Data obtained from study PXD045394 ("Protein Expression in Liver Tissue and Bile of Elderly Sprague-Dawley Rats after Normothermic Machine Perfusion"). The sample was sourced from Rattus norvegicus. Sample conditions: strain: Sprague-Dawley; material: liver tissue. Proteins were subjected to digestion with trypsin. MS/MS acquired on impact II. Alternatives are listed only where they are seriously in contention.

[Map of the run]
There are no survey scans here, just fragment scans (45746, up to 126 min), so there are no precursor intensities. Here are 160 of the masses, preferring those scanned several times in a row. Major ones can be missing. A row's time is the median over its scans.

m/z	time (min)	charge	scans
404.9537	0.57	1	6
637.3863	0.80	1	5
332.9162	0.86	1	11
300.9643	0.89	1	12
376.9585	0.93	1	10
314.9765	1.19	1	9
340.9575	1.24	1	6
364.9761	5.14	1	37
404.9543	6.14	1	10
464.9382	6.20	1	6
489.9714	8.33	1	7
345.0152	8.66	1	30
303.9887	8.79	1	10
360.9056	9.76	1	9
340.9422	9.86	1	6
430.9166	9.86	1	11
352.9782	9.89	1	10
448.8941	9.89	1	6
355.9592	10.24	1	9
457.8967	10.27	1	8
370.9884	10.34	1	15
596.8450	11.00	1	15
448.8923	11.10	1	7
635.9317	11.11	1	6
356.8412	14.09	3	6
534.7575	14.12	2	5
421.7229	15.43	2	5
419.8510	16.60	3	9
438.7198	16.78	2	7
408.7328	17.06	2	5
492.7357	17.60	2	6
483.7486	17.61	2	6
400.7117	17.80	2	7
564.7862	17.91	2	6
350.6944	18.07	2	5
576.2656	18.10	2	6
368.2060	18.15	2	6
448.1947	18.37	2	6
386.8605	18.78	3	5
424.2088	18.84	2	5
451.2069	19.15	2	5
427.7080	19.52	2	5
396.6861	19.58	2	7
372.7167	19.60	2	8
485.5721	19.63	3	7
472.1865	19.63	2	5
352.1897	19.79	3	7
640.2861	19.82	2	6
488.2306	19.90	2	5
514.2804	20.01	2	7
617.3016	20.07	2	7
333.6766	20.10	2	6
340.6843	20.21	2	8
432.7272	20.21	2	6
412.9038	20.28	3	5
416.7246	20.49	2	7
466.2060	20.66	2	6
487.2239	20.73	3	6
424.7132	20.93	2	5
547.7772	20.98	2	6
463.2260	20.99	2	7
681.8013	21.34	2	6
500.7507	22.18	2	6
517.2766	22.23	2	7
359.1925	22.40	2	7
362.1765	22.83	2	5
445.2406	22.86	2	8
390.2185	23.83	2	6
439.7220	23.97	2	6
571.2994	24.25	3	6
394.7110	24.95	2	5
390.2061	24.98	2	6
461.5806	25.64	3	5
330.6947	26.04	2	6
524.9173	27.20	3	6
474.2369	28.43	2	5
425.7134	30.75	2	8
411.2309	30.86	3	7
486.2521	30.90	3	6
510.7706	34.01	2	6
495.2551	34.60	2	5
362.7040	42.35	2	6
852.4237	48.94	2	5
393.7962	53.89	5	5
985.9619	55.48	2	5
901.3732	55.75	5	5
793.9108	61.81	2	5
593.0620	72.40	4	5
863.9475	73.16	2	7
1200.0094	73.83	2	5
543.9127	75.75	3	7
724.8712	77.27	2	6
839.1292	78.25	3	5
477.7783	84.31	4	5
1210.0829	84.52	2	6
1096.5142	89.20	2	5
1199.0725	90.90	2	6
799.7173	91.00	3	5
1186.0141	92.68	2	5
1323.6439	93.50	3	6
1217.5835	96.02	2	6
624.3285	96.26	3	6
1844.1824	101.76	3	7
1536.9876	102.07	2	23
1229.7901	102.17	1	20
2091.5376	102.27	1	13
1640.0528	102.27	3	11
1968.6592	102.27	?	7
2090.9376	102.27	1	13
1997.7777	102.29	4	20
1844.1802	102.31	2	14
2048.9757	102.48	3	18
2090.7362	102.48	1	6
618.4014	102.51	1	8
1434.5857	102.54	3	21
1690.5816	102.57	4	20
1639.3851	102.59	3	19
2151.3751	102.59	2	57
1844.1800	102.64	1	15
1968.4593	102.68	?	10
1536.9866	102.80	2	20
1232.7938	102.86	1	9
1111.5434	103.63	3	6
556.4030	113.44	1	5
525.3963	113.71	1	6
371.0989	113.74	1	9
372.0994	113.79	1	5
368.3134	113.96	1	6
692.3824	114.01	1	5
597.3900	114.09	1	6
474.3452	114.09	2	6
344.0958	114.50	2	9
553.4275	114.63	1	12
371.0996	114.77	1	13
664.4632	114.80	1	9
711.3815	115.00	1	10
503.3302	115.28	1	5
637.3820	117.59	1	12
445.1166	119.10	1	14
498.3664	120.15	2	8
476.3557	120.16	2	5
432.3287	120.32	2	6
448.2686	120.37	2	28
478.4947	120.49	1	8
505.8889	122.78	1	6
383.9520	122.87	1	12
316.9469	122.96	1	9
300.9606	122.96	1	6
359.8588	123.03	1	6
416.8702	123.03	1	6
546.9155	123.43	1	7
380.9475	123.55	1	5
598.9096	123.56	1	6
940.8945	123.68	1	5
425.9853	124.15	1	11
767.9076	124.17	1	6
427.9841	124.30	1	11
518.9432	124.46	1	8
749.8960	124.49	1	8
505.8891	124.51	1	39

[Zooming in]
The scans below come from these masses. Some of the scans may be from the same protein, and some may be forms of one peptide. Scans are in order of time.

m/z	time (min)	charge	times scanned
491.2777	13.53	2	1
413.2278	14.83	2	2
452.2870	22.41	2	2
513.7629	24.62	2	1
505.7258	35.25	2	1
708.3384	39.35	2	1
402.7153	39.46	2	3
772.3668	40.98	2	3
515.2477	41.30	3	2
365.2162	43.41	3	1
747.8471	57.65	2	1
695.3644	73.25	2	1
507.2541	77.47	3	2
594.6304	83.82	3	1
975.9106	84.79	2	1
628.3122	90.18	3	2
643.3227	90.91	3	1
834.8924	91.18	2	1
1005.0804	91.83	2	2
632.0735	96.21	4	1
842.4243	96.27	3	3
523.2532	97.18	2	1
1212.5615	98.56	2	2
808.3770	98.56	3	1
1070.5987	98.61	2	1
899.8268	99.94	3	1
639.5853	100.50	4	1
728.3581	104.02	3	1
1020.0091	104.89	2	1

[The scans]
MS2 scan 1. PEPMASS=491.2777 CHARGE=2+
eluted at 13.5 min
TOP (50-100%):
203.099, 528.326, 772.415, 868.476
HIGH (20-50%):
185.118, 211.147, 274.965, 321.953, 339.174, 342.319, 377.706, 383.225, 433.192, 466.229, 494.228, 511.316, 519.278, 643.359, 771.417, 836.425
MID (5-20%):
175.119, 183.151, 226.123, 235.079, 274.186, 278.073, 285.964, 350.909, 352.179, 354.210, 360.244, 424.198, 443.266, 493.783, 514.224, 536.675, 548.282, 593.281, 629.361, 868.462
Hits: {"LPQDPQKR": "high, 99%"}
Assigned peaks: y1 175.12 | y4 528.33 | y5 643.36 | y6 771.42 | y7 868.46 | b2 211.15 | a2 183.15

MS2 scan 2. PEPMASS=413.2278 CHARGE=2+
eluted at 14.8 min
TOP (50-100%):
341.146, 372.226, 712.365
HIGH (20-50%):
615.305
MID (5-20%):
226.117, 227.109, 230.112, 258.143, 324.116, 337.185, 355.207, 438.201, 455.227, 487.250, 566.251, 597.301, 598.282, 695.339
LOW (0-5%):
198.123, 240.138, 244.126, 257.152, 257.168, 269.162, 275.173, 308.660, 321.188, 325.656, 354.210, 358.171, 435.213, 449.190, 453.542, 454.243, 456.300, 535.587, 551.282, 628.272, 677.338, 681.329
Against scan 1, this peptide measures about 156.10 Da lighter. Moved by the same mass: that scan's y4 to 372.23 (y3 here), y5 to 487.25 (y4 here), y6 to 615.31 (y5 here), y7 to 712.37 (y6 here).
Hits: {"LPQDPQK": "high, 99%"}
Assigned peaks: y2 275.17 | y3 372.23 | y4 487.25 | y4^2+ 244.13 | y5 615.31 | y6 712.37 | b5 551.28 | y2-NH3 258.14 | y5-H2O 597.30 | y5-NH3 598.28 | y6-NH3 695.34 | b3-H2O 321.19 | internal-PQ-CO 198.12 | internal-PQ 226.12 | internal-PQD 341.15 | internal-PQDP 438.20

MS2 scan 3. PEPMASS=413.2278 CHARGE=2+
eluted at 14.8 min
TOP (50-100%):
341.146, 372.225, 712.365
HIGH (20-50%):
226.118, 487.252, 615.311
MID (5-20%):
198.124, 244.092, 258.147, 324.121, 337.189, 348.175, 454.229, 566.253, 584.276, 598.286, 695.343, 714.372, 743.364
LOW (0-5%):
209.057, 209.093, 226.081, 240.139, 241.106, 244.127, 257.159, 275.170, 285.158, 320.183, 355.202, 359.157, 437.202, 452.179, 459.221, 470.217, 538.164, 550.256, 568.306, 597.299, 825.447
Same precursor as scan 2 and at about the same time. Shared peaks include scan 2's y2, y3, y4, y4^2+, y5 and y6.
Hits: {"LPQDPQK": "high, 99%"}
Assigned peaks: y2 275.17 | y3 372.23 | y4 487.25 | y4^2+ 244.13 | y5 615.31 | y6 712.37 | b4 454.23 | y2-H2O 257.16 | y2-NH3 258.15 | y3-NH3 355.20 | y5-H2O 597.30 | y5-NH3 598.29 | y6-NH3 695.34 | y6-NH3^2+ 348.18 | b4-NH3 437.20 | prec 825.45 | internal-PQ-CO 198.12 | internal-PQ 226.12 | internal-QD 244.09 | internal-PQD 341.15

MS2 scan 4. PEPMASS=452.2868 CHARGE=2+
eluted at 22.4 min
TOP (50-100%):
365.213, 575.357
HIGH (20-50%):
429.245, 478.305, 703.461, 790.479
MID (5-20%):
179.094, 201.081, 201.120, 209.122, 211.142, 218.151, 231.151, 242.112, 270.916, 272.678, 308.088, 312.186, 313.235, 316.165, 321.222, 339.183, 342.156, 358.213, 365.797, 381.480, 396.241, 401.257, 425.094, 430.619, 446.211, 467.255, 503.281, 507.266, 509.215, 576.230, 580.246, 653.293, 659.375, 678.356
Hits: {"LSKPIFAK": "high, 99%"}
Assigned peaks: y2 218.15 | y3 365.21 | y4 478.31 | y5 575.36 | y6 703.46 | y7 790.48 | b2 201.12 | b3-NH3 312.19 | internal-PIF 358.21

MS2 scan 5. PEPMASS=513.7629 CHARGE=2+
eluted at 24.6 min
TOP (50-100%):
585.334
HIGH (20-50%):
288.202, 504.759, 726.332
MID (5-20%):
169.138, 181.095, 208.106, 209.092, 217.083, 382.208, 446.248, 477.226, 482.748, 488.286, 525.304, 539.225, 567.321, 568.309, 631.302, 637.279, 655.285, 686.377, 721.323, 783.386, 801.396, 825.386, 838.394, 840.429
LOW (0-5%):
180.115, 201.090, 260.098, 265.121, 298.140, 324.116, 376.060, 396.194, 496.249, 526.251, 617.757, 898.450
Hits: {"QPDTPAELR": "high, 99%"}
Assigned peaks: y2 288.20 | y4 488.29 | y5 585.33 | y6 686.38 | y7 801.40 | y8 898.45 | y5-H2O 567.32 | y5-NH3 568.31 | y7-H2O 783.39 | b2-H2O 208.11 | b2-NH3 209.09 | b3-NH3 324.12 | b7-H2O 721.32 | prec-H2O^2+ 504.76 | internal-PAE 298.14

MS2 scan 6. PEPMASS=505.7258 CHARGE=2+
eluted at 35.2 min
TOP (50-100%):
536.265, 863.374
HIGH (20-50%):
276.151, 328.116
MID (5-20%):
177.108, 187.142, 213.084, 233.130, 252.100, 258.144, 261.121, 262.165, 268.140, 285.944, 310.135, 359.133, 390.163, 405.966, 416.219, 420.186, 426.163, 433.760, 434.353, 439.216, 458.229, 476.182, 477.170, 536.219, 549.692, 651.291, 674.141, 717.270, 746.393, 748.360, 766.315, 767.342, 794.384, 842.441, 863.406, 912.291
Hits: {"FPDDPYEK": "high, 99%"}
Assigned peaks: y2 276.15 | y3 439.22 | y4 536.27 | y5 651.29 | y6 766.32 | y7 863.37 | y2-H2O 258.14 | b6-H2O 717.27 | internal-PYE 390.16

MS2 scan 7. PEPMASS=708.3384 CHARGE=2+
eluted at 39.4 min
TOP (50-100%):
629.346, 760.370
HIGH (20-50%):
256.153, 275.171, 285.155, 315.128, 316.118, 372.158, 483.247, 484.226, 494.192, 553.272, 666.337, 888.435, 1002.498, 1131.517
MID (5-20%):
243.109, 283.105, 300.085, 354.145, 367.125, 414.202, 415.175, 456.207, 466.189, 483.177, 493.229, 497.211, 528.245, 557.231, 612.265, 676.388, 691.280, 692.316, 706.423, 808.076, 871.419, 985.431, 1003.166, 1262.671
Hits: {"VGQENQMPWAQK": "high, 99%"}
Assigned peaks: y2 275.17 | y5 629.35 | y6 760.37 | y7 888.44 | y8 1002.50 | y9 1131.52 | b3 285.16 | b4 414.20 | b5 528.25 | y7-NH3 871.42 | y8-NH3^2+ 493.23 | internal-NQ 243.11 | internal-GQE 315.13

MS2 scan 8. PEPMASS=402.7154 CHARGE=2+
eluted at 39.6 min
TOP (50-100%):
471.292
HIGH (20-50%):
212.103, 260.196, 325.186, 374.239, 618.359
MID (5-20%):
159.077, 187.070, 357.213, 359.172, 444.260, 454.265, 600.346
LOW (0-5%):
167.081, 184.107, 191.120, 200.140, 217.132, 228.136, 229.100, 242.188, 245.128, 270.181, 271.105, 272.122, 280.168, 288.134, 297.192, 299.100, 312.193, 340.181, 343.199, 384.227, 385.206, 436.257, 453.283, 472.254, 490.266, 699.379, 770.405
Hits: {"DAFPNLK": "high, 98%"}
Assigned peaks: y2 260.20 | y3 374.24 | y4 471.29 | y5 618.36 | b2 187.07 | y2-H2O 242.19 | y3-NH3 357.21 | y4-H2O 453.28 | y4-NH3 454.27 | a2 159.08 | internal-PN-CO 184.11 | internal-NL-CO 200.14 | internal-PN 212.10 | internal-FP-CO 217.13 | internal-NL 228.14 | internal-FP 245.13 | internal-PNL 325.19 | internal-FPN 359.17 | internal-FPNL 472.25

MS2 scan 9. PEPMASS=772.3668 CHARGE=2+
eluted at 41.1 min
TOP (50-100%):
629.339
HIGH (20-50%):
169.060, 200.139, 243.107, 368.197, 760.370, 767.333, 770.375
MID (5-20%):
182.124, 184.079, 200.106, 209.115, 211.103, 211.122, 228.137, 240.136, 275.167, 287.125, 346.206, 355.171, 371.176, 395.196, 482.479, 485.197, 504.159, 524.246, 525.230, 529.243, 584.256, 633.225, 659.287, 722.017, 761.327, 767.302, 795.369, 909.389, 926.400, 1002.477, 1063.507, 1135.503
Against scan 7, this peptide measures about 128.06 Da heavier. Shared peaks include that scan's y2, y5, y6 and y8.
Hits: {"QVGQENQMPWAQK": "high, 99%"}
Assigned peaks: y2 275.17 | y3 346.21 | y5 629.34 | y6 760.37 | y8 1002.48 | b2 228.14 | b2-NH3 211.10 | b4-H2O 395.20 | b5-H2O 524.25 | b5-NH3 525.23 | b7-NH3 767.33 | a2 200.14

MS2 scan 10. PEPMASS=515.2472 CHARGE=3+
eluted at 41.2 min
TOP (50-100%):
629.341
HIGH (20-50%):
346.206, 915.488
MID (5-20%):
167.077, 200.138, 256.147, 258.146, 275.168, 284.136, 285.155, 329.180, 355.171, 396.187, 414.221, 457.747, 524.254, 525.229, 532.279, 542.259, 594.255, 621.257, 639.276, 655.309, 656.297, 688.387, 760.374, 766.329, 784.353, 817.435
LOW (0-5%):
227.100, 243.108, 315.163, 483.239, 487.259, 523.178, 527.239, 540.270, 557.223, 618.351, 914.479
The same neutral mass as scan 9, at another charge and at about the same time. Recurring here: that scan's y2, y3, y5 and y6.
Hits: {"QVGQENQMPWAQK": "high, 99%"}
Assigned peaks: y2 275.17 | y3 346.21 | y4 532.28 | y5 629.34 | y6 760.37 | b3 285.16 | b5 542.26 | b6 656.30 | b7 784.35 | y2-NH3 258.15 | y3-NH3 329.18 | b4-NH3 396.19 | b5-H2O 524.25 | b5-NH3 525.23 | b6-NH3 639.28 | b7-H2O 766.33 | a2 200.14 | internal-NQ 243.11 | internal-PW 284.14 | internal-PWA 355.17

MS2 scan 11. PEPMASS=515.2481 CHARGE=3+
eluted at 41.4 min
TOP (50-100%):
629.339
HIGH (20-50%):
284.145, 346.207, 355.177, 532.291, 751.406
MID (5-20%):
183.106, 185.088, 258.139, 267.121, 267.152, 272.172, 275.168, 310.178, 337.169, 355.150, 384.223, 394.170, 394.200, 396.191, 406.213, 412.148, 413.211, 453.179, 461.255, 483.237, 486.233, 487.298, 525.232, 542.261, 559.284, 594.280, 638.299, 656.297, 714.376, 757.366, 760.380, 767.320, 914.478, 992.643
The same precursor as scan 10 and at about the same time. The peaks in common include that scan's b5, b6, y2, y3, y4, y5 and y6.
Hits: {"QVGQENQMPWAQK": "high, 99%"}
Assigned peaks: y2 275.17 | y3 346.21 | y4 532.29 | y5 629.34 | y6 760.38 | b4 413.21 | b5 542.26 | b6 656.30 | y4-NH3^2+ 258.14 | b4-NH3 396.19 | b5-NH3 525.23 | b6-H2O 638.30 | b7-NH3 767.32 | internal-PWA 355.18 | internal-PWAQ 483.24

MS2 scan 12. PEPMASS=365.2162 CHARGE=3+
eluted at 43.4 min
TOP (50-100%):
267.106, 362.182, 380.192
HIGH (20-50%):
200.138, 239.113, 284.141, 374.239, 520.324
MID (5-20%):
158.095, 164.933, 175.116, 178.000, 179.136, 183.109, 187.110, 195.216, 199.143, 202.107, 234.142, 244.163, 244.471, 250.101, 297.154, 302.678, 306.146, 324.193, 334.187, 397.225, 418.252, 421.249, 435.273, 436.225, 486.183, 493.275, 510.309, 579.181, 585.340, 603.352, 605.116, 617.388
Hits: {"HEIININLK": "high, 98%"}
Assigned peaks: y3 374.24 | y4^2+ 244.16 | b2 267.11 | b3 380.19 | b4 493.28 | b3-H2O 362.18 | a2 239.11

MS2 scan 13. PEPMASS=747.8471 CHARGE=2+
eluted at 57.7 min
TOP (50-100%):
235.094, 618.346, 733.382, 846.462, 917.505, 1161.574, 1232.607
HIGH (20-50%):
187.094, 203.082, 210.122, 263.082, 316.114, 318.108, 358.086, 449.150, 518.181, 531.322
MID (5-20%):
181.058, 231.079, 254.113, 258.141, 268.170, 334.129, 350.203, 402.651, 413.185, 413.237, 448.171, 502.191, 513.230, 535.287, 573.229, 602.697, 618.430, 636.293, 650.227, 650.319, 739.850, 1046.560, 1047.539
Hits: {"MMADEALDSGLVSR": "high, 99%"}
Assigned peaks: y5 531.32 | y6 618.35 | y7 733.38 | y8 846.46 | y9 917.51 | y10 1046.56 | y11 1161.57 | y12 1232.61 | b3 334.13 | b4 449.15 | b3-H2O 316.11 | a2 235.09 | internal-MA 203.08

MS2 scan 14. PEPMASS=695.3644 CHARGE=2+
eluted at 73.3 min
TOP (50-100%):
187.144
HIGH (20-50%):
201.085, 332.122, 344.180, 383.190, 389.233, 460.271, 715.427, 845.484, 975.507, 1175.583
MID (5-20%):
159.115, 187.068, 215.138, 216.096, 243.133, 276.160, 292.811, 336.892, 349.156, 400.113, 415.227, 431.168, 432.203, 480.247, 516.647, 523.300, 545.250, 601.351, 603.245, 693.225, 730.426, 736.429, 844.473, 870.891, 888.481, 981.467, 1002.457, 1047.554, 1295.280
Hits: {"TLEAMEAALALEK": "high, 99%"}
Assigned peaks: y2 276.16 | y3 389.23 | y4 460.27 | y7 715.43 | y8 844.47 | y9 975.51 | y11 1175.58 | b2 215.14 | b3 344.18 | a2 187.14 | internal-EA 201.09 | internal-LE 243.13 | internal-EAM 332.12

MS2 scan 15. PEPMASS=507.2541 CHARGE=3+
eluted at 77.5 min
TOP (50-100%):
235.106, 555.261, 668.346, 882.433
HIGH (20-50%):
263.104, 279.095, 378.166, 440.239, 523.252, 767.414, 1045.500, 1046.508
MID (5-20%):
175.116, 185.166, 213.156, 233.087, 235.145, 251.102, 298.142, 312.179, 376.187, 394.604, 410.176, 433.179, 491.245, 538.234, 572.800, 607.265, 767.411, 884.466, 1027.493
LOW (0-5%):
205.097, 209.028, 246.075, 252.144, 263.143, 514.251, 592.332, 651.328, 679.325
Hits: {"DFLVYDVLDQHR": "high, 99%"}
Assigned peaks: y1 175.12 | y2 312.18 | y3 440.24 | y4 555.26 | y5 668.35 | y6 767.41 | y7 882.43 | y8 1045.50 | y8^2+ 523.25 | y9^2+ 572.80 | b2 263.10 | b3 376.19 | y4-NH3 538.23 | y5-NH3 651.33 | y8-H2O 1027.49 | y8-H2O^2+ 514.25 | a2 235.11 | internal-YD-CO 251.10 | internal-YD 279.10 | internal-VYD 378.17 | y8 M+1 1046.51

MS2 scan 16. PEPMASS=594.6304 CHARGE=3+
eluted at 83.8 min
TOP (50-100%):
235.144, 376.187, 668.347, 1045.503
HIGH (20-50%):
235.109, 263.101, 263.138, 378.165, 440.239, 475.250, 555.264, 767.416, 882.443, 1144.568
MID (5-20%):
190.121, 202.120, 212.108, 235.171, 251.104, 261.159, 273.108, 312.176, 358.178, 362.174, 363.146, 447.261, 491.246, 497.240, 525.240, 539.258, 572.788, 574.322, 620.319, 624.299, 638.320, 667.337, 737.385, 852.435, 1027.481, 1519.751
Relative to scan 15, the neutral mass is about 262.13 Da heavier. The peaks in common include scan 15's y2, y3, y4, y5, y6, y7, y8 and y9^2+. Shifted by that mass: scan 15's b2 to 525.24 (b4 here), b3 to 638.32 (b5 here).
Hits: {"YVDFLVYDVLDQHR": "high, 99%"}
Assigned peaks: y2 312.18 | y3 440.24 | y4 555.26 | y5 668.35 | y6 767.42 | y7 882.44 | y8 1045.50 | y9 1144.57 | y9^2+ 572.79 | y12 1519.75 | b2 263.14 | b3 378.17 | b4 525.24 | b5 638.32 | b6 737.39 | y3-NH3^2+ 212.11 | y8-H2O 1027.48 | b5-H2O 620.32 | a2 235.14 | a4 497.24 | internal-DF-CO 235.11 | internal-FL 261.16 | internal-DF 263.10 | internal-DFL 376.19 | internal-LVYD 491.25

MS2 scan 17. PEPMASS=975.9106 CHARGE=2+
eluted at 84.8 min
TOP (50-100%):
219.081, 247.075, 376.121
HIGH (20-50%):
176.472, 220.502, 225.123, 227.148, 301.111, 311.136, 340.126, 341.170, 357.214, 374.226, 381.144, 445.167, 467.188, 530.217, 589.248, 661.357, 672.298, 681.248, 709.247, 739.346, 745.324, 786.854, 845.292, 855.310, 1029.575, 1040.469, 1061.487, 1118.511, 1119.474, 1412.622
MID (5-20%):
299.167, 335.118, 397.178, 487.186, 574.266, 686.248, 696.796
Hits: {"DMEYFFGENWEEQVK": "fairly high, 90%"}
Assigned peaks: y8 1061.49 | y9 1118.51 | b2 247.08 | b3 376.12 | b5 686.25 | y3-NH3 357.21 | a2 219.08

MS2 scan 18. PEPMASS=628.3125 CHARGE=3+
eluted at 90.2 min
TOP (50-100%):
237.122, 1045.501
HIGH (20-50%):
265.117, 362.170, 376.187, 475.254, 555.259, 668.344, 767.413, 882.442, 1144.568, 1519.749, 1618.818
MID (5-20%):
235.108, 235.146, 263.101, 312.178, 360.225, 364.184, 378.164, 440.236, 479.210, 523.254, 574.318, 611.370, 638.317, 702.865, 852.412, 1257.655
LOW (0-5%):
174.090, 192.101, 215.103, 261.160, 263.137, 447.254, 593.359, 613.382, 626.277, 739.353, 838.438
Relative to scan 16, the neutral mass is about 101.05 Da heavier. Recurring here: scan 16's y3, y4, y5, y6, y7, y8, y9 and y12. Shifted by that mass: that scan's b2 to 364.18 (b3 here), b3 to 479.21 (b4 here), b4 to 626.28 (b5 here), b5 to 739.35 (b6 here), b6 to 838.44 (b7 here).
Hits: {"TYVDFLVYDVLDQHR": "high, 99%"}
Assigned peaks: y2 312.18 | y3 440.24 | y4 555.26 | y5 668.34 | y6 767.41 | y7 882.44 | y8 1045.50 | y8^2+ 523.25 | y9 1144.57 | y10 1257.66 | y11^2+ 702.87 | y12 1519.75 | y13 1618.82 | b2 265.12 | b3 364.18 | b4 479.21 | b5 626.28 | b6 739.35 | b7 838.44 | a2 237.12 | internal-VD 215.10 | internal-DF-CO 235.11 | internal-FL 261.16 | internal-DF 263.10 | internal-YV 263.14 | internal-FLV 360.23 | internal-VDF 362.17 | internal-DFL 376.19 | internal-YVD 378.16 | internal-VDFL 475.25

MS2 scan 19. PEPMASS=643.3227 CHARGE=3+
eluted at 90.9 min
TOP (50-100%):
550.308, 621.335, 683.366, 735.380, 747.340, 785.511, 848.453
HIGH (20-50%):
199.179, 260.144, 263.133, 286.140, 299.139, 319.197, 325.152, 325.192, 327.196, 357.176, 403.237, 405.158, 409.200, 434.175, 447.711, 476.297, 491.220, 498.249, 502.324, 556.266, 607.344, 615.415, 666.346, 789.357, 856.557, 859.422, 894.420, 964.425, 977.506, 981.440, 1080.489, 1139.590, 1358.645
Hits: {"RQPDSYFSVLNAFLDR": "high, 99%"}
Assigned peaks: y3 403.24 | y4 550.31 | y5 621.34 | y6 735.38 | y7 848.45 | b6 747.34 | b7 894.42 | b7^2+ 447.71 | b8 981.44 | b8^2+ 491.22 | b8-NH3 964.43

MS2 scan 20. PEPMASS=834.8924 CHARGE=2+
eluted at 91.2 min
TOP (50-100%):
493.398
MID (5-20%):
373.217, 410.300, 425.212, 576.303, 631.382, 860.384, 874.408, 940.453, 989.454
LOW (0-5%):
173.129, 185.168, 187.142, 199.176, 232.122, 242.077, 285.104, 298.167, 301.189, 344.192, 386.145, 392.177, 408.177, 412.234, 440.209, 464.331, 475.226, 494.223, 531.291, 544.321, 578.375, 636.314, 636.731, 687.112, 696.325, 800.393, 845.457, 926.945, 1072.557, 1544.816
Hits: {"IGGEWWTWIDYSR": "low, 60%"}
Assigned peaks: y3 425.21 | y7 940.45

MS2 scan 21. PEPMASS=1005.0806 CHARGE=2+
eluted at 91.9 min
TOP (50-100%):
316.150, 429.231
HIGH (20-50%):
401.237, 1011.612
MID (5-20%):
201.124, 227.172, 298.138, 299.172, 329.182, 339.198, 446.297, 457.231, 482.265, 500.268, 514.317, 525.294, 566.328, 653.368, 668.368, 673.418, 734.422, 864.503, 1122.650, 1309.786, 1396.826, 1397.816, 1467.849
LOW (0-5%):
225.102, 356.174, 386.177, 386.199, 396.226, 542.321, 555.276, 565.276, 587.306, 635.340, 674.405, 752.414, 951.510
Hits: {"ISDLIASGIQPLQNLSVLK": "high, 99%"}
Assigned peaks: y4 446.30 | y6 673.42 | y9 1011.61 | y12 1309.79 | y13 1396.83 | y14 1467.85 | y14^2+ 734.42 | b2 201.12 | b3 316.15 | b4 429.23 | b5 542.32 | y10-NH3 1122.65 | b3-H2O 298.14 | a4 401.24 | internal-GIQ 299.17 | internal-IASG 329.18 | internal-GIQP 396.23 | internal-PLQNL 566.33

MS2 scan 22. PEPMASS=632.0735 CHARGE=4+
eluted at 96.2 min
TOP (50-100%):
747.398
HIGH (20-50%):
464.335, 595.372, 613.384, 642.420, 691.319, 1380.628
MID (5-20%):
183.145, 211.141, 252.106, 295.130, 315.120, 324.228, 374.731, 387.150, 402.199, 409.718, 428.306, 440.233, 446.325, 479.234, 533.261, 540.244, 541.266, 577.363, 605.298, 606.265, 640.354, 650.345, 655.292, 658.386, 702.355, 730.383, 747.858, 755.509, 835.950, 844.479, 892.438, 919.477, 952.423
Hits: {"GDLSGHFEHVMVALITAPAVFDAK": "fairly high, 90%"}
Assigned peaks: y6 650.35 | y7 747.40 | y8^2+ 409.72 | y9 919.48 | y13^2+ 658.39 | b10^2+ 540.24 | b12^2+ 655.29 | b13 1380.63 | y7-NH3 730.38

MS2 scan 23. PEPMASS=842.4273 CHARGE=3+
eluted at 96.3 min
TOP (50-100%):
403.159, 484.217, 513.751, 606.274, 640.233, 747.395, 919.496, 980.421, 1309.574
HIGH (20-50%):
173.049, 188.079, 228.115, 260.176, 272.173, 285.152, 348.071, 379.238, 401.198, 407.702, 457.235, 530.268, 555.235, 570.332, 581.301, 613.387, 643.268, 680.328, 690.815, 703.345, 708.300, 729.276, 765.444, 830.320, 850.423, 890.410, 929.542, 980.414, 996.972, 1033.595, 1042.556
Hits: {"GDLSGHFEHVMVALITAPAVFDAK": "low, 60%"}
Assigned peaks: y7 747.40 | y9 919.50 | b9 980.42 | b12 1309.57 | b13^2+ 690.82

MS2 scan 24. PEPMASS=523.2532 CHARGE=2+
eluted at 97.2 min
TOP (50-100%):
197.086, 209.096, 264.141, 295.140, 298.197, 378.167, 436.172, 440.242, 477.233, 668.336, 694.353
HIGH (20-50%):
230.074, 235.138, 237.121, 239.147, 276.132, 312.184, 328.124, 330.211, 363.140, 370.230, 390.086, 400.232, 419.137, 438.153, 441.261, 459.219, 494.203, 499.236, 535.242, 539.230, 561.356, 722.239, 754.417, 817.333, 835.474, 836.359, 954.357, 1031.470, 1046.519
Hits: no confident match

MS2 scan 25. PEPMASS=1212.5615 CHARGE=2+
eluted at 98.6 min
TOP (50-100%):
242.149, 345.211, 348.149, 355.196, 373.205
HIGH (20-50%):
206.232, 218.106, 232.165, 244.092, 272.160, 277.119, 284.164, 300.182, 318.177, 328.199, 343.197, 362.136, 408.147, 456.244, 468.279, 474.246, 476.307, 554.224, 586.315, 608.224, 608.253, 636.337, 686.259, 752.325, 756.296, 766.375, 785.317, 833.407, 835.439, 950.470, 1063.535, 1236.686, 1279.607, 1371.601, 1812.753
Hits: {"AFEYNMQIFSELDQAGSMLTK via the M+1 peak": "fairly high, 85%"}
Assigned peaks: y6 636.34 | y8 835.44 | y9 950.47 | y10 1063.54 | y12 1279.61 | b3 348.15 | b6 756.30 | b5-NH3 608.22 | internal-FEYN 554.22

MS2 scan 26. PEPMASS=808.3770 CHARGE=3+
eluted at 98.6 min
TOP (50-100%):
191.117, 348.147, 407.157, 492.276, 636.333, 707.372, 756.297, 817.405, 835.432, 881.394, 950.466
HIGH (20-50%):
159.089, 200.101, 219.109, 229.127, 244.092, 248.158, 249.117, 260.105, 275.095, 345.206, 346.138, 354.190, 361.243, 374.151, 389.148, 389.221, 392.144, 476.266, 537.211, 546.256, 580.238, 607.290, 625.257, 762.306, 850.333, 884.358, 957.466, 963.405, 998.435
Hits: {"AFEYNMQIFSELDQAGSMLTK": "high, 99%"}
Assigned peaks: y2 248.16 | y3 361.24 | y4 492.28 | y6 636.33 | y7 707.37 | y7^2+ 354.19 | y8 835.43 | y9 950.47 | b2 219.11 | b3 348.15 | b5 625.26 | b6 756.30 | b7 884.36 | y8-H2O 817.41 | a2 191.12 | internal-QA 200.10 | internal-DQ 244.09 | internal-MQ 260.11 | internal-EYN 407.16 | internal-YNMQ 537.21

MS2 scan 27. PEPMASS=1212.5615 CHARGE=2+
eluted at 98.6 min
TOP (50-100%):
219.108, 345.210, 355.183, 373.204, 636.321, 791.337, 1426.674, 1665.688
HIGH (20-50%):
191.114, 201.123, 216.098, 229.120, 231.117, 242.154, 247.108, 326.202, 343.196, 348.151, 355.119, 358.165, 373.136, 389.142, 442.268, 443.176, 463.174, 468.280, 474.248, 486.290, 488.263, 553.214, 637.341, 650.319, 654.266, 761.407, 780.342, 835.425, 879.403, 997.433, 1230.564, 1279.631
Hits: {"AFEYNMQIFSELDQAGSMLTK via the M+1 peak": "low, 60%"}
Assigned peaks: y8 835.43 | y13 1426.67 | b2 219.11 | b3 348.15 | b8 997.43 | a2 191.11

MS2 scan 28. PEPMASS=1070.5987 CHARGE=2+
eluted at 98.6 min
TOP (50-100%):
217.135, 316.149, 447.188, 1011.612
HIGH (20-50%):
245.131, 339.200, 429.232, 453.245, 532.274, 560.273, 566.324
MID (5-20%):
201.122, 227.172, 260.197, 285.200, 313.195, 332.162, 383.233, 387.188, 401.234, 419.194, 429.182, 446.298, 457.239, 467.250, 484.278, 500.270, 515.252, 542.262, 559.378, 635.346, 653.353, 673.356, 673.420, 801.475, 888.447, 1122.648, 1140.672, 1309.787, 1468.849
Compared with scan 21, this peptide measures about 131.04 Da heavier. The peaks in common include scan 21's y4, y6, y9 and y12. Moved by the same mass: that scan's b2 to 332.16 (b3 here), b3 to 447.19 (b4 here), b4 to 560.27 (b5 here), b5 to 673.36 (b6 here).
Hits: {"MISDLIASGIQPLQNLSVLK": "high, 99%"}
Assigned peaks: y2 260.20 | y4 446.30 | y5 559.38 | y6 673.42 | y7 801.48 | y9 1011.61 | y12 1309.79 | b2 245.13 | b3 332.16 | b4 447.19 | b5 560.27 | b6 673.36 | b9 888.45 | y10-NH3 1122.65 | b4-H2O 429.18 | b5-H2O 542.26 | a2 217.14 | a4 419.19 | a5 532.27 | internal-IS 201.12 | internal-LI 227.17 | internal-ISD 316.15 | internal-IQP 339.20 | internal-ISDL 429.23 | internal-PLQN 453.25 | internal-PLQNL 566.32

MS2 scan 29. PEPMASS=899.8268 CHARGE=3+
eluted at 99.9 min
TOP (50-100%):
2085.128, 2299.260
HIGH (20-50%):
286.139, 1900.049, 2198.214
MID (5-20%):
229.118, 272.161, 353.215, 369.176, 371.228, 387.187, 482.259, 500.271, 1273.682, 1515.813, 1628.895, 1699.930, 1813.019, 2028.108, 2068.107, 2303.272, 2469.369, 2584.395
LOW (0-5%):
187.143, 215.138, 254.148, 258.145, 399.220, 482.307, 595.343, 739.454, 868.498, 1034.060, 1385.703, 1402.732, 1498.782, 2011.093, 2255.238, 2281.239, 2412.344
Hits: {"IDGITIGQSLAILEYLEETRPIPR": "high, 99%"}
Assigned peaks: y4 482.31 | y6 739.45 | y7 868.50 | y10 1273.68 | y11 1402.73 | y12 1515.81 | y13 1628.90 | y14 1699.93 | y15 1813.02 | y16 1900.05 | y17 2028.11 | y18 2085.13 | y19 2198.21 | y20 2299.26 | y21 2412.34 | y22 2469.37 | y23 2584.40 | b2 229.12 | b3 286.14 | b4 399.22 | b5 500.27 | y11-NH3 1385.70 | y12-NH3 1498.78 | y17-NH3 2011.09 | y18-NH3 2068.11 | y18-H2O^2+ 1034.06 | y20-H2O 2281.24 | b5-H2O 482.26 | b6-H2O 595.34 | a3 258.15 | a4 371.23 | internal-IT-CO 187.14 | internal-IT 215.14 | internal-GIT-H2O 254.15 | internal-GIT 272.16 | internal-DGIT 387.19

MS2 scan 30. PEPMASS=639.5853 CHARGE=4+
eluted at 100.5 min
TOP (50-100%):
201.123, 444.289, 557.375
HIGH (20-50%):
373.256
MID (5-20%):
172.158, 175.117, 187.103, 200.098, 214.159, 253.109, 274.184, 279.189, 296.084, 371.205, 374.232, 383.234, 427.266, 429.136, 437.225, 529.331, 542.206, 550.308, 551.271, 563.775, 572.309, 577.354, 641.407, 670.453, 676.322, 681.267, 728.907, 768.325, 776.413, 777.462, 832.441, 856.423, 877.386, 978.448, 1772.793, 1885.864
Hits: {"DIEDSIKGELSGHFEDLLLAVVR": "fairly high, 90%"}
Assigned peaks: y1 175.12 | y2 274.18 | y3 373.26 | y4 444.29 | y5 557.38 | y5^2+ 279.19 | y6 670.45 | y21^3+ 776.41 | b16 1772.79 | b17 1885.86 | y4-NH3 427.27 | b5-H2O 542.21 | a2 201.12

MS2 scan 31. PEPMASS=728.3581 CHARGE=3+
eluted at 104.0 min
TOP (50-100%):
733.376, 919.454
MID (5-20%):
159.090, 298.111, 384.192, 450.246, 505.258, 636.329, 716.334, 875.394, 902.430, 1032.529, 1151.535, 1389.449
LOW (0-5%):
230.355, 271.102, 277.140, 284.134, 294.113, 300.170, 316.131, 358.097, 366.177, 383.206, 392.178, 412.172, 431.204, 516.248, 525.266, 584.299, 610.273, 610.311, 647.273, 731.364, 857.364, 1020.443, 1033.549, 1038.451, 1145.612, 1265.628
Hits: {"GGNSLSMIDYLIWPWFQR": "high, 99%"}
Assigned peaks: y3 450.25 | y4 636.33 | y5 733.38 | y6 919.45 | y7 1032.53 | y8 1145.61 | b4 316.13 | b6 516.25 | b7 647.27 | b9 875.39 | b10 1038.45 | b11 1151.54 | y6-NH3 902.43 | b4-H2O 298.11 | b10-H2O 1020.44 | internal-IW 300.17 | internal-IDY 392.18 | internal-PWF 431.20 | Imm-W 159.09

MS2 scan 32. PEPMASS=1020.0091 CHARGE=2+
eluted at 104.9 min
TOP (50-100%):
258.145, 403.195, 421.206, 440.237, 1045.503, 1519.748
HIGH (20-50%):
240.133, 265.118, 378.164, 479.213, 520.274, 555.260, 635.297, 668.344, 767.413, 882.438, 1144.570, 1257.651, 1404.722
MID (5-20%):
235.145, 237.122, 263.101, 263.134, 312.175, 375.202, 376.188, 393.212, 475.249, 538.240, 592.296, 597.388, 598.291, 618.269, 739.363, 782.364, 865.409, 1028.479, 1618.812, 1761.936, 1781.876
Against scan 18, this peptide measures about 156.09 Da heavier. Shared peaks include scan 18's y5, y6, y7, y8, y9, y10, y12 and y13. Shifted by that mass: that scan's b2 to 421.21 (b3 here), b3 to 520.27 (b4 here), b4 to 635.30 (b5 here), b5 to 782.36 (b6 here).
Hits: {"[Carbamyl]-ITYVDFLVYDVLDQHR": "fairly high, 90%"}
Assigned peaks: y2 312.18 | y3 440.24 | y4 555.26 | y5 668.34 | y6 767.41 | y7 882.44 | y8 1045.50 | y9 1144.57 | y10 1257.65 | y11 1404.72 | y12 1519.75 | y13 1618.81 | y14 1781.88 | b2 258.15 | b3 421.21 | b4 520.27 | b5 635.30 | b6 782.36 | y7-NH3 865.41 | y8-NH3 1028.48 | b2-H2O 240.13 | b3-H2O 403.20 | a3 393.21 | internal-TY-CO 237.12 | internal-DF 263.10 | internal-TY 265.12 | internal-YVD 378.16 | internal-VDFL 475.25 | internal-TYVD 479.21

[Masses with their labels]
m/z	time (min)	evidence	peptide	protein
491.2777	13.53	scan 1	LPQDPQKR	Gstz1
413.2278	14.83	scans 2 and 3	LPQDPQK	Gstz1
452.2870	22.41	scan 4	LSKPIFAK	Gstm2
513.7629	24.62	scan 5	QPDTPAELR	Gstz1
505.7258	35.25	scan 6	FPDDPYEK	Gsto1
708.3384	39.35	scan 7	VGQENQMPWAQK	Gstz1
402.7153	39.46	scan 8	DAFPNLK	Gstm2 (or a close relative)
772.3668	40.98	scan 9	QVGQENQMPWAQK	Gstz1
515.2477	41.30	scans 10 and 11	QVGQENQMPWAQK	Gstz1
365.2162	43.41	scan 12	HEIININLK	Gsto1 (or a close relative)
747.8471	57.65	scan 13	MMADEALDSGLVSR	Ech1
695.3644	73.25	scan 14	TLEAMEAALALEK	Ftl1 (or a close relative)
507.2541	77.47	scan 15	DFLVYDVLDQHR	Gstm2
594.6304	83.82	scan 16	YVDFLVYDVLDQHR	Gstm2
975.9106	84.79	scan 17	DMEYFFGENWEEQVK	Hmox2
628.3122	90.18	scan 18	TYVDFLVYDVLDQHR	Gstm2
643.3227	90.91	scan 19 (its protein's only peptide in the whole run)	RQPDSYFSVLNAFLDR	Atg4b (rests on one peptide)
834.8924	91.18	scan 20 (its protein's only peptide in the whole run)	IGGEWWTWIDYSR (uncertain)	Tyw1, if the peptide is right (rests on one peptide)
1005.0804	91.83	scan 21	ISDLIASGIQPLQNLSVLK	Gstz1
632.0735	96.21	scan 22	GDLSGHFEHVMVALITAPAVFDAK	Anxa3
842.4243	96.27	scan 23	GDLSGHFEHVMVALITAPAVFDAK (uncertain)	Anxa3, if the peptide is right
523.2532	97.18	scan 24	unlabelled	-
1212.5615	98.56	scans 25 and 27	AFEYNMQIFSELDQAGSMLTK via the M+1 peak	Hmox2
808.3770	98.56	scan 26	AFEYNMQIFSELDQAGSMLTK	Hmox2
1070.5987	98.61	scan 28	MISDLIASGIQPLQNLSVLK	Gstz1
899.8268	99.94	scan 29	IDGITIGQSLAILEYLEETRPIPR	Gstz1
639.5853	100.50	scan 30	DIEDSIKGELSGHFEDLLLAVVR	Anxa3
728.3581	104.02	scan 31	GGNSLSMIDYLIWPWFQR	Gsto1
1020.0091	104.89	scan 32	[Carbamyl]-ITYVDFLVYDVLDQHR	Gstm2

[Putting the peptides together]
- Scans 1, 2, 3, 5, 7, 9, 10, 11, 21, 28 and 29: 8 peptides of Maleylacetoacetate isomerase (Gstz1, P57113). These scans cover residues 64-87, 89-96, 101-133 and 207-215 of its 216 residues.
- Scans 4, 8, 15, 16, 18 and 32: 6 peptides of Glutathione S-transferase Mu 2 (Gstm2, P08010). These scans cover residues 153-168, 176-182 and 204-211 of its 218 residues. 1 of the peptides could also come from a close relative.
- Scans 6, 12 and 31: 3 peptides of Glutathione S-transferase omega-1 (Gsto1, Q9Z339). These scans cover residues 49-57, 103-110 and 166-183 of its 241 residues. 1 of the peptides could also come from a close relative.
- Scans 17, 25 and 26: 2 peptides of Heme oxygenase 2 (Hmox2, P23711). These scans cover residues 111-125 and 225-245 of its 315 residues. Scan 27 may belong here too.
- Scans 22 and 30: 2 peptides of Annexin A3 (Anxa3, P14669). These scans cover residues 75-98 and 224-246 of its 324 residues. Scan 23 may belong here too.